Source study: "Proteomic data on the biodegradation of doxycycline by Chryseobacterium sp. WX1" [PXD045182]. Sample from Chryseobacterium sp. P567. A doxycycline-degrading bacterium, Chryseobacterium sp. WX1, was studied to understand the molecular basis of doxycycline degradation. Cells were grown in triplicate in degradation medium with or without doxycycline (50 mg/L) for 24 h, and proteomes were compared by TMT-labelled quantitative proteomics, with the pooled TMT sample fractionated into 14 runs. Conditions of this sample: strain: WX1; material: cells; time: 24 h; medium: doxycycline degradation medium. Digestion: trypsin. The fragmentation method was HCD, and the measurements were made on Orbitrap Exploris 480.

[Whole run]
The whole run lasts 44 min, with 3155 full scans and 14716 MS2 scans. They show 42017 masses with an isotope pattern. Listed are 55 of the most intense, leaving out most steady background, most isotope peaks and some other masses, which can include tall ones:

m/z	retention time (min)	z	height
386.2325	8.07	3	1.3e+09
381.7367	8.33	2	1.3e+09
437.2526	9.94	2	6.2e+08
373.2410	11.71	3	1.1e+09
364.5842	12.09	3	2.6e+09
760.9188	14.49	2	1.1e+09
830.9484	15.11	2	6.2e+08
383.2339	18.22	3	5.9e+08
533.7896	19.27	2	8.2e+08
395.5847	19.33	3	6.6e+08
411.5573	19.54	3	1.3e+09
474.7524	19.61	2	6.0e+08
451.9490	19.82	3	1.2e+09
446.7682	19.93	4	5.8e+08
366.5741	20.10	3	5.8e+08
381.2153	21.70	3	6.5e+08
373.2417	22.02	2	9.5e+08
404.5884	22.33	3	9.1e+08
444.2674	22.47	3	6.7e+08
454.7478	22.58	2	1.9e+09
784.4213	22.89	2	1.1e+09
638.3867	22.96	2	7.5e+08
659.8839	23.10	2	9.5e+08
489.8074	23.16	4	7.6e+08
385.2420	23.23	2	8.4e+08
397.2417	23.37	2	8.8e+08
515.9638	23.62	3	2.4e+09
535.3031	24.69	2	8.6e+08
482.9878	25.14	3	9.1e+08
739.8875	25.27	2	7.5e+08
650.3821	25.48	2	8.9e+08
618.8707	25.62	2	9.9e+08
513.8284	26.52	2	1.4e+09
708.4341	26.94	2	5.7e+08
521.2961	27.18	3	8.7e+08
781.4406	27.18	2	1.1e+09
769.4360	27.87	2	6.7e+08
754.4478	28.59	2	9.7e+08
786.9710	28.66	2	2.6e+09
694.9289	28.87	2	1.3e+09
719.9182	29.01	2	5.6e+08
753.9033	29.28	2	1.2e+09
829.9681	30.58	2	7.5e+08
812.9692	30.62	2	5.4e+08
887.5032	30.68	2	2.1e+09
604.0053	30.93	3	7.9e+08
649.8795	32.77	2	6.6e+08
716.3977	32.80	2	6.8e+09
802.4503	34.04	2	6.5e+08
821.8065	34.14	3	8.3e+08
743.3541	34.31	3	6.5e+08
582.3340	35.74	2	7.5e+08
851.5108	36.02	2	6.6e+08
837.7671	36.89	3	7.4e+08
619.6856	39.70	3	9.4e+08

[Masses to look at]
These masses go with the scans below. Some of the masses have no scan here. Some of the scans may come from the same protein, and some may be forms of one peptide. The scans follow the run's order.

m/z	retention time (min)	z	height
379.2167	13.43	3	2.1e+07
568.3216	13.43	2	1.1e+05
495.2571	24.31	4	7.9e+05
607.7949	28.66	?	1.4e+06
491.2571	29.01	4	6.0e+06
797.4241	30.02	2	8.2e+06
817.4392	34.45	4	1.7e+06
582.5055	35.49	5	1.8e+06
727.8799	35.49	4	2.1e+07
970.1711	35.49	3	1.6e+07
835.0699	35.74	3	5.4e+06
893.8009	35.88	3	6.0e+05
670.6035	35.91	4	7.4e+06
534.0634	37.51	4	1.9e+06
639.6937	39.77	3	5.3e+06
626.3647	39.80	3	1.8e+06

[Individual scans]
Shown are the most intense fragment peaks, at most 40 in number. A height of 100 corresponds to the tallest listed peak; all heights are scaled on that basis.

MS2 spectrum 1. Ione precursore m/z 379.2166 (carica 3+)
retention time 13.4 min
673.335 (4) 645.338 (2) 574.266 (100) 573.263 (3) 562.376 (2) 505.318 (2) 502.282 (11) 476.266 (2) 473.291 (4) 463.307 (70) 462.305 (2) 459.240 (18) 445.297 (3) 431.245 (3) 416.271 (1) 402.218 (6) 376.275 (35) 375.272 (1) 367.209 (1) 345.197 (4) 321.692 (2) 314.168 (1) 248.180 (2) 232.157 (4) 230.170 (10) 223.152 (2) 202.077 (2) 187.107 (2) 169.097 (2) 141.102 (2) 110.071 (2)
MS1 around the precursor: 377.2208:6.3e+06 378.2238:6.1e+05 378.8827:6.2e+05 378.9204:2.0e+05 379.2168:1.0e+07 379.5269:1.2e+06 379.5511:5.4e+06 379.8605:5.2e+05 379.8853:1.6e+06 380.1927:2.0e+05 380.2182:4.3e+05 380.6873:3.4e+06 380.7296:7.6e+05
Labelled peaks: 376.275 = y(1) | 463.307 = y(2) | 232.157 = y(2)²⁺ | 562.376 = y(3) | 345.197 = b(1) | 402.218 = b(2) | 459.240 = b(3) | 574.266 = b(4) | 673.335 = b(5) | 445.297 = y(2)-H2O | 223.152 = y(2)-H2O²⁺ | 431.245 = a(3) | 645.338 = a(5) | 169.097 = internal VS-H2O | 187.107 = internal VS | 230.170 = whole tag
Interpretation: (tmt)-DGGDVSK(tmt)
Confidence in the match: secure
Source protein: Citrate synthase (EG352_17360, A0A1Z3W7E1, Chryseobacterium indologenes)

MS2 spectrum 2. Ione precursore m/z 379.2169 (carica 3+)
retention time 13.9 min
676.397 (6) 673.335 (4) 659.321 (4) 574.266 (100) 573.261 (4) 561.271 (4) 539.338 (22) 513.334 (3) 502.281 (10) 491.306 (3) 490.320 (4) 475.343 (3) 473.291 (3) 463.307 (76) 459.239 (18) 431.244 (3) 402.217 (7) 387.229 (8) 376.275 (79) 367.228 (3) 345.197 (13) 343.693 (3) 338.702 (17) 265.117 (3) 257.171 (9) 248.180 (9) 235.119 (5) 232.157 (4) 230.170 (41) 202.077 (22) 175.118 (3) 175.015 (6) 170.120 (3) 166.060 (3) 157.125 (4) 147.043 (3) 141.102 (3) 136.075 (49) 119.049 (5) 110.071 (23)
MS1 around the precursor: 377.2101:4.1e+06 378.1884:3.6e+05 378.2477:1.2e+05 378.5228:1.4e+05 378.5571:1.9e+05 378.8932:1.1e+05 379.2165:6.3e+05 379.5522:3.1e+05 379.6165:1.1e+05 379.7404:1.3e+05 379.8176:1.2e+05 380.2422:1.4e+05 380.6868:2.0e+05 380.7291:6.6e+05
The same precursor as scan 1. Recurring here: scan 1's b(1), b(2), b(3), b(4), b(5), y(1), y(2) and y(2)²⁺.
Labelled peaks: 376.275 = y(1) | 463.307 = y(2) | 232.157 = y(2)²⁺ | 345.197 = b(1) | 402.217 = b(2) | 459.239 = b(3) | 574.266 = b(4) | 673.335 = b(5) | 431.244 = a(3) | 230.170 = whole tag
Interpretation: (tmt)-DGGDVSK(tmt)
Confidence in the match: secure
Source protein: Citrate synthase (EG352_17360, A0A1Z3W7E1, Chryseobacterium indologenes)

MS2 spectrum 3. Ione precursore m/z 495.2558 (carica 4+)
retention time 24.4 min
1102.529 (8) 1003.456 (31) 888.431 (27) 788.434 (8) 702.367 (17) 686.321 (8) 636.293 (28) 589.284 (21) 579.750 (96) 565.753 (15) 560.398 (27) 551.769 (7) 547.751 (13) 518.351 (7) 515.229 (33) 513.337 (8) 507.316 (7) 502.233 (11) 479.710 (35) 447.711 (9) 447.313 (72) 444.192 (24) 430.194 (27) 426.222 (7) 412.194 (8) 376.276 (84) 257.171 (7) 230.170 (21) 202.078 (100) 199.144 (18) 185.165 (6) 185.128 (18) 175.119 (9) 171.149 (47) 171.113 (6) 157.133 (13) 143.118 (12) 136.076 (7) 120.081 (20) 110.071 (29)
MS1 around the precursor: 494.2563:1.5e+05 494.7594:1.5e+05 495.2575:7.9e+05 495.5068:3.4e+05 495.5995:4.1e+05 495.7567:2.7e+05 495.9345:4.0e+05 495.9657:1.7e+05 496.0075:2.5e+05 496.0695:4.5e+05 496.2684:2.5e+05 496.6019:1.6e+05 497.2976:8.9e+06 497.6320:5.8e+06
Labelled peaks: 376.276 = y(1) | 447.313 = y(2) | 560.398 = y(3) | 444.192 = b(5)²⁺ | 479.710 = b(6)²⁺ | 515.229 = b(7)²⁺ | 579.750 = b(8)²⁺ | 636.293 = b(9)²⁺ | 686.321 = b(4)-CH4SO | 157.133 = internal IA-CO | 185.128 = internal IA | 110.071 = Imm-H | 230.170 = whole tag
Interpretation: (tmt)-EEM(ox)DHAAELM(ox)IAK(tmt)
Confidence in the match: secure
Source protein: Citrate synthase (EG352_17360, A0A1Z3W7E1, Chryseobacterium indologenes)

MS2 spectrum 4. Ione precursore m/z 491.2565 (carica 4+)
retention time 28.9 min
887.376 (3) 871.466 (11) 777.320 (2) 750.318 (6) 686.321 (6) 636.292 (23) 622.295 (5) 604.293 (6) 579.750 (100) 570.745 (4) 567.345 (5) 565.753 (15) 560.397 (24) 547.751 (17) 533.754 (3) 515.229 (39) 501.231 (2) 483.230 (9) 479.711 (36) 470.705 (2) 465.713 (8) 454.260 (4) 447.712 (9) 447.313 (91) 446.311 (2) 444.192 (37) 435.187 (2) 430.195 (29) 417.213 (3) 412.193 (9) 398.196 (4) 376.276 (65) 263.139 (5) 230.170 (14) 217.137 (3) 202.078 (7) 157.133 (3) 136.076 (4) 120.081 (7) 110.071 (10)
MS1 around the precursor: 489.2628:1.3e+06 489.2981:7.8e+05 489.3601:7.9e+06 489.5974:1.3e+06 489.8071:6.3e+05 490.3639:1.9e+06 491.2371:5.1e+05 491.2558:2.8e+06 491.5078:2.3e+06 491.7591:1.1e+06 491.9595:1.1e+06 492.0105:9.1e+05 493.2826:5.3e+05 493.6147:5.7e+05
Compared with scan 3, the neutral mass is about 16.00 Da lighter. The peaks in common include that scan's b(5)²⁺, b(6)²⁺, b(7)²⁺, b(8)²⁺, b(9)²⁺, y(1), y(2) and y(3).
Labelled peaks: 376.276 = y(1) | 447.313 = y(2) | 560.397 = y(3) | 750.318 = b(4) | 887.376 = b(5) | 444.192 = b(5)²⁺ | 479.711 = b(6)²⁺ | 515.229 = b(7)²⁺ | 579.750 = b(8)²⁺ | 636.292 = b(9)²⁺ | 686.321 = b(4)-CH4SO | 435.187 = b(5)-H2O²⁺ | 470.705 = b(6)-H2O²⁺ | 570.745 = b(8)-H2O²⁺ | 110.071 = Imm-H | 230.170 = whole tag
Interpretation: (tmt)-EEM(ox)DHAAELMIAK(tmt)
Confidence in the match: secure
Source protein: Citrate synthase (EG352_17360, A0A1Z3W7E1, Chryseobacterium indologenes)

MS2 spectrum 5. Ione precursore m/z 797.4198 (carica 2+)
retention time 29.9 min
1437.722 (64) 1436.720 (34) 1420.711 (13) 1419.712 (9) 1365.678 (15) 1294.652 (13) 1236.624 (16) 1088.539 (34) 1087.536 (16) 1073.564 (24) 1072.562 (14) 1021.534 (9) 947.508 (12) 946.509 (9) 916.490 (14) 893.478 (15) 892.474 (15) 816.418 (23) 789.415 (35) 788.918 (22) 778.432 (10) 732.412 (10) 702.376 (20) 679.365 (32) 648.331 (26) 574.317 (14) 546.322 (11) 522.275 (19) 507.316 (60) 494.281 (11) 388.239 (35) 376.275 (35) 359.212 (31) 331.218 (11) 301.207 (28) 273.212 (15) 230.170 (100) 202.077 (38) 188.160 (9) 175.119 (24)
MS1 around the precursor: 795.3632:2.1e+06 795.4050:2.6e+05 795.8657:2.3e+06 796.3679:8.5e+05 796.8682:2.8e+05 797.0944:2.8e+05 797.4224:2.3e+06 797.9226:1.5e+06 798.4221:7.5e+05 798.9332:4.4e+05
Labelled peaks: 175.119 = y(1) | 648.331 = y(6) | 1072.562 = y(10) | 359.212 = b(1) | 522.275 = b(2) | 732.412 = b(4) | 946.509 = b(6) | 1419.712 = b(11) | 331.218 = a(1) | 494.281 = a(2) | 230.170 = whole tag | 1420.711 = b(11) isotope
Interpretation: (tmt)-EYPIVDSTIGDR
Confidence in the match: favoured
Source protein: Citrate synthase (EG352_17360, A0A1Z3W7E1, Chryseobacterium indologenes), if the peptide is right

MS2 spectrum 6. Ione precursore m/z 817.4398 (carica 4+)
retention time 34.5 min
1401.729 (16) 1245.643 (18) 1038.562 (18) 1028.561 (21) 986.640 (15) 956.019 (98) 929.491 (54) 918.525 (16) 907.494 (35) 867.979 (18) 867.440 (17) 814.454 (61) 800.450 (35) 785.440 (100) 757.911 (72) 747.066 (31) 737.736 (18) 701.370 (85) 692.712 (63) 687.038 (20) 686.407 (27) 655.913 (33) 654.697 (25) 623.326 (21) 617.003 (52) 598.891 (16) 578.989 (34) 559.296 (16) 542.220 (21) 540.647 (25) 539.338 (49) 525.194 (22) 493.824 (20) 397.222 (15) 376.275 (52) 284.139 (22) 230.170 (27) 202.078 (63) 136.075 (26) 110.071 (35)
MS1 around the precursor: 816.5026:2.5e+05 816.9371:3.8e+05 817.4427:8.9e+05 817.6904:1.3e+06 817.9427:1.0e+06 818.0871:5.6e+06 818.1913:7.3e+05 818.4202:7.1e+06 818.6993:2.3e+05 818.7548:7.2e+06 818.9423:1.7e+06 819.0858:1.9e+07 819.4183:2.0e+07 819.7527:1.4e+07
Labelled peaks: 376.275 = y(1) | 539.338 = y(2) | 686.407 = y(3) | 800.450 = y(4) | 929.491 = y(5) | 1028.561 = y(6) | 986.640 = b(5) | 493.824 = b(5)²⁺ | 598.891 = b(7)²⁺ | 655.913 = b(8)²⁺ | 540.647 = b(11)³⁺ | 867.979 = b(12)²⁺ | 578.989 = b(12)³⁺ | 617.003 = b(13)³⁺ | 654.697 = b(14)³⁺ | 1038.562 = b(15)²⁺ | 692.712 = b(15)³⁺ | 747.066 = b(16)³⁺ | 1401.729 = y(9)-NH3 | 701.370 = y(9)-NH3²⁺ | 110.071 = Imm-H | 136.075 = Imm-Y | 230.170 = whole tag
Interpretation: (tmt)-K(tmt)TQGLPLNHGDN(deam)NLNYVENFYK(tmt)
Confidence in the match: probable
Source protein: Citrate synthase (EG352_17360, A0A1Z3W7E1, Chryseobacterium indologenes)

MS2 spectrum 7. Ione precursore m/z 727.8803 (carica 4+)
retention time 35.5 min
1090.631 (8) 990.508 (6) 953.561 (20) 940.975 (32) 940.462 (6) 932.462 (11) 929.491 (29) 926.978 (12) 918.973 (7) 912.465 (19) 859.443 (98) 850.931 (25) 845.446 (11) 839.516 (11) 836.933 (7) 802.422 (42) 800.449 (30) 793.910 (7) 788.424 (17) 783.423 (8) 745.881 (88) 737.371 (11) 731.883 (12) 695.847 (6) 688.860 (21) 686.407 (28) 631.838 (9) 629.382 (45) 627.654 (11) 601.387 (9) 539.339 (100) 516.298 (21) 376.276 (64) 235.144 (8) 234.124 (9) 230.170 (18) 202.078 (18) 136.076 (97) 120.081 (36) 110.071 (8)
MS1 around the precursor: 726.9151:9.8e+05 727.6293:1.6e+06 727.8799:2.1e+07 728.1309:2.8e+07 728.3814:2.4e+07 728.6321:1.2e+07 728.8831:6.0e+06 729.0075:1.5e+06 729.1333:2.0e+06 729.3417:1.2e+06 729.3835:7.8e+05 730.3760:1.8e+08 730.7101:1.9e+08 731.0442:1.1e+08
Against scan 6, this peptide measures about 358.24 Da lighter. Recurring here: scan 6's y(1), y(2), y(3), y(4) and y(5). Moved by the same mass, divided by the ion's charge: scan 6's b(12)²⁺ to 688.860 (b(11)²⁺ here), b(15)²⁺ to 859.443 (b(14)²⁺ here).
Labelled peaks: 376.276 = y(1) | 539.339 = y(2) | 686.407 = y(3) | 800.449 = y(4) | 929.491 = y(5) | 516.298 = b(3) | 629.382 = b(4) | 839.516 = b(6) | 953.561 = b(7) | 631.838 = b(10)²⁺ | 688.860 = b(11)²⁺ | 745.881 = b(12)²⁺ | 802.422 = b(13)²⁺ | 859.443 = b(14)²⁺ | 940.975 = b(15)²⁺ | 990.508 = b(16)²⁺ | 783.423 = y(4)-NH3 | 912.465 = y(5)-NH3 | 737.371 = b(12)-NH3²⁺ | 793.910 = b(13)-NH3²⁺ | 850.931 = b(14)-NH3²⁺ | 932.462 = b(15)-NH3²⁺ | 601.387 = a(4) | 110.071 = Imm-H | 120.081 = Imm-F | 136.076 = Imm-Y | 230.170 = whole tag
Interpretation: (tmt)-TQGLPLNHGDNNLNYVENFYK(tmt)
Confidence in the match: secure
Source protein: Citrate synthase (EG352_17360, A0A1Z3W7E1, Chryseobacterium indologenes)

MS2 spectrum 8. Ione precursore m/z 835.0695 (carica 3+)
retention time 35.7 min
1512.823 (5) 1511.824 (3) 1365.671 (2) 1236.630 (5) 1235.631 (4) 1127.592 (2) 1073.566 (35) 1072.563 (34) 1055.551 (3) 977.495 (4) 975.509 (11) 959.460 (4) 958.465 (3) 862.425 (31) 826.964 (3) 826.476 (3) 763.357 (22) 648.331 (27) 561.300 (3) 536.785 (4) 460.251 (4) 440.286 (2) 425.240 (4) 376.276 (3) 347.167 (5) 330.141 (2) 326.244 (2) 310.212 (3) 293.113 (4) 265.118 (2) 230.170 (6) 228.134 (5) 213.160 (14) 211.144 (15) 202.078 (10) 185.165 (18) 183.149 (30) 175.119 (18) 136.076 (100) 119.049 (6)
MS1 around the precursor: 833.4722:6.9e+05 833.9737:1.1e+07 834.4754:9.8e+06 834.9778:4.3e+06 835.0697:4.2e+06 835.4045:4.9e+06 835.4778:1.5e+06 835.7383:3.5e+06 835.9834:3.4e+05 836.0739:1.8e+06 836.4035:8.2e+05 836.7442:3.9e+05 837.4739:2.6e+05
Labelled peaks: 175.119 = y(1) | 347.167 = y(3) | 460.251 = y(4) | 561.300 = y(5) | 648.331 = y(6) | 763.357 = y(7) | 862.425 = y(8) | 975.509 = y(9) | 1072.563 = y(10) | 536.785 = y(10)²⁺ | 1235.631 = y(11) | 213.160 = b(2) | 326.244 = b(3) | 440.286 = b(4) | 330.141 = y(3)-NH3 | 958.465 = b(9)-H2O | 185.165 = a(2) | 183.149 = internal PI-CO | 211.144 = internal PI | 228.134 = internal LN | 265.118 = internal YE-CO | 293.113 = internal YE | 310.212 = internal PIV | 425.240 = internal PIVD | 136.076 = Imm-Y | 1073.566 = y(10) isotope | 1236.630 = y(11) isotope
Interpretation: VILNYDGNSYEYPIVDSTIGDR
Confidence in the match: secure
Source protein: Citrate synthase (EG352_17360, A0A1Z3W7E1, Chryseobacterium indologenes)

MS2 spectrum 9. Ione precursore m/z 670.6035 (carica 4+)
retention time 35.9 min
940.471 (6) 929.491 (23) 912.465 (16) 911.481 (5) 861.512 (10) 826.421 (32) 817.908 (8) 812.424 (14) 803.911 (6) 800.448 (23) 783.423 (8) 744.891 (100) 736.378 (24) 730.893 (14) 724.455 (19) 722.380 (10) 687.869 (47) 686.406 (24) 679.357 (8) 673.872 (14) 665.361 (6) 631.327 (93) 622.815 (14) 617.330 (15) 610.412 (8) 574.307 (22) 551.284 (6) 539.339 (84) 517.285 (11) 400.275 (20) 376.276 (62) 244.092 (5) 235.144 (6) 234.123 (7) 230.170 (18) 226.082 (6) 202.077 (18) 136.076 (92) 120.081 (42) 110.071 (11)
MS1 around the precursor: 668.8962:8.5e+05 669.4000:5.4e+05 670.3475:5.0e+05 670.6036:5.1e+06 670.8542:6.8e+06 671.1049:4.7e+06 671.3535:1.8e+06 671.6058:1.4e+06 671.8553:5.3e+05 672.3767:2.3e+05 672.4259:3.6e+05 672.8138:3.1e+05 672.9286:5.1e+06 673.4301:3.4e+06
Against scan 7, this peptide measures about 229.11 Da lighter. The peaks in common include that scan's y(1), y(2), y(3), y(4) and y(5). Moved by the same mass, divided by the ion's charge: that scan's b(4) to 400.275 (b(2) here), b(6) to 610.412 (b(4) here), b(7) to 724.455 (b(5) here), b(10)²⁺ to 517.285 (b(8)²⁺ here), b(11)²⁺ to 574.307 (b(9)²⁺ here).
Labelled peaks: 376.276 = y(1) | 539.339 = y(2) | 686.406 = y(3) | 800.448 = y(4) | 929.491 = y(5) | 400.275 = b(2) | 610.412 = b(4) | 724.455 = b(5) | 861.512 = b(6) | 517.285 = b(8)²⁺ | 574.307 = b(9)²⁺ | 631.327 = b(10)²⁺ | 687.869 = b(11)²⁺ | 744.891 = b(12)²⁺ | 826.421 = b(13)²⁺ | 940.471 = b(15)²⁺ | 783.423 = y(4)-NH3 | 911.481 = y(5)-H2O | 912.465 = y(5)-NH3 | 622.815 = b(10)-NH3²⁺ | 679.357 = b(11)-NH3²⁺ | 736.378 = b(12)-NH3²⁺ | 817.908 = b(13)-NH3²⁺ | 226.082 = internal EN-H2O | 244.092 = internal EN | 110.071 = Imm-H | 120.081 = Imm-F | 136.076 = Imm-Y | 230.170 = whole tag
Interpretation: (tmt)-GLPLNHGDNNLNYVENFYK(tmt)
Confidence in the match: secure
Source protein: Citrate synthase (EG352_17360, A0A1Z3W7E1, Chryseobacterium indologenes)

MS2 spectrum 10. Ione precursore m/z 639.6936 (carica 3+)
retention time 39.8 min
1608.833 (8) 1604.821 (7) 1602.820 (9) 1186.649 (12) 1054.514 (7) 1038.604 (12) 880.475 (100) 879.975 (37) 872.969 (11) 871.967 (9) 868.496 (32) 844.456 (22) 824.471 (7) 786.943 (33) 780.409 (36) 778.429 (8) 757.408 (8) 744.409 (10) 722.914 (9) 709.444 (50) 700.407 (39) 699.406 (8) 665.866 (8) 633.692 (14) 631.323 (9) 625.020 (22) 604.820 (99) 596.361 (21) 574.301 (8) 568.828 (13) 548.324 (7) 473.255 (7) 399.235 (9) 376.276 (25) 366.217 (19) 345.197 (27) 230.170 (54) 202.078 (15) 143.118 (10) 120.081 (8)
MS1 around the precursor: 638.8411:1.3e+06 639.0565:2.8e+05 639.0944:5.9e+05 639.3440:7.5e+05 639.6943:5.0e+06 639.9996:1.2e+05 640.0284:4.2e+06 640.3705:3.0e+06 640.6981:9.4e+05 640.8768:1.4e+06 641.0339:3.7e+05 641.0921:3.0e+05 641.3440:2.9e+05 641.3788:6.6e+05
Labelled peaks: no assignments
Interpretation: no peptide assigned

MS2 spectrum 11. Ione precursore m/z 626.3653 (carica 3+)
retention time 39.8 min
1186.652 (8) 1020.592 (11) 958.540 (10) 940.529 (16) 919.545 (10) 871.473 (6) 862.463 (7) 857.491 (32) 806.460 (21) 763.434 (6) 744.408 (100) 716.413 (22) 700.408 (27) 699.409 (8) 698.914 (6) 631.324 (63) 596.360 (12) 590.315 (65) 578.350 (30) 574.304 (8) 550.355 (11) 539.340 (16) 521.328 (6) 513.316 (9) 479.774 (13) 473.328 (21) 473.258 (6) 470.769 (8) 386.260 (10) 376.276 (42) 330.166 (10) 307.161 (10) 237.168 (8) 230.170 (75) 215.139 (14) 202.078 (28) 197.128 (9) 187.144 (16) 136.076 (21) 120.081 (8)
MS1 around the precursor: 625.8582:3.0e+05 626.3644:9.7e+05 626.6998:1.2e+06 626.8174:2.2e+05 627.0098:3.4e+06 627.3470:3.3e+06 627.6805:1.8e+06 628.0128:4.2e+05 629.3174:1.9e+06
Labelled peaks: 376.276 = y(1) | 539.340 = y(2) | 596.360 = y(3) | 806.460 = y(5) | 919.545 = y(6) | 1020.592 = y(7) | 473.258 = b(2) | 574.304 = b(3) | 631.324 = b(4) | 744.408 = b(5) | 857.491 = b(6) | 958.540 = b(7) | 521.328 = y(2)-H2O | 578.350 = y(3)-H2O | 940.529 = b(7)-H2O | 716.413 = a(5) | 187.144 = internal IT-CO | 197.128 = internal IT-H2O | 215.139 = internal IT | 136.076 = Imm-Y | 230.170 = whole tag
Interpretation: (tmt)-DQTGLITLD(-h2o)LGYK(tmt)
Confidence in the match: favoured
Source protein: Citrate synthase (EG352_17360, A0A1Z3W7E1, Chryseobacterium indologenes), if the peptide is right

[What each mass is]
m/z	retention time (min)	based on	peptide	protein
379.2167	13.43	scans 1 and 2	(tmt)-DGGDVSK(tmt)	Citrate synthase (A0A1Z3W7E1)
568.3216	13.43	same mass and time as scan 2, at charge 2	(tmt)-DGGDVSK(tmt)	Citrate synthase (A0A1Z3W7E1)
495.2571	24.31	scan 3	(tmt)-EEM(ox)DHAAELM(ox)IAK(tmt)	Citrate synthase (A0A1Z3W7E1)
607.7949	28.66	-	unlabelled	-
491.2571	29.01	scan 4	(tmt)-EEM(ox)DHAAELMIAK(tmt)	Citrate synthase (A0A1Z3W7E1)
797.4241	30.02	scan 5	(tmt)-EYPIVDSTIGDR (uncertain)	Citrate synthase (A0A1Z3W7E1), if the peptide is right
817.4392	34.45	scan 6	(tmt)-K(tmt)TQGLPLNHGDN(deam)NLNYVENFYK(tmt)	Citrate synthase (A0A1Z3W7E1)
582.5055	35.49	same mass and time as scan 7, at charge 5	(tmt)-TQGLPLNHGDNNLNYVENFYK(tmt)	Citrate synthase (A0A1Z3W7E1)
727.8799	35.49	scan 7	(tmt)-TQGLPLNHGDNNLNYVENFYK(tmt)	Citrate synthase (A0A1Z3W7E1)
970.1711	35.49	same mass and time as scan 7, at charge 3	(tmt)-TQGLPLNHGDNNLNYVENFYK(tmt)	Citrate synthase (A0A1Z3W7E1)
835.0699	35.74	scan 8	VILNYDGNSYEYPIVDSTIGDR	Citrate synthase (A0A1Z3W7E1)
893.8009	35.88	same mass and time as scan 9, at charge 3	(tmt)-GLPLNHGDNNLNYVENFYK(tmt)	Citrate synthase (A0A1Z3W7E1)
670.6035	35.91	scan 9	(tmt)-GLPLNHGDNNLNYVENFYK(tmt)	Citrate synthase (A0A1Z3W7E1)
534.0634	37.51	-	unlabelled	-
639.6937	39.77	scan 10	unlabelled	-
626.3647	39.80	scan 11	(tmt)-DQTGLITLD(-h2o)LGYK(tmt) (uncertain)	Citrate synthase (A0A1Z3W7E1), if the peptide is right

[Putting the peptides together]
- Scans 1, 2, 3, 4, 6, 7, 8 and 9: 6 peptides of Citrate synthase (EG352_17360, A0A1Z3W7E1, Chryseobacterium indologenes). These scans cover residues 6-27, 156-168, 179-200 and 282-288 of its 428 residues. Scans 5 and 11 may belong here too.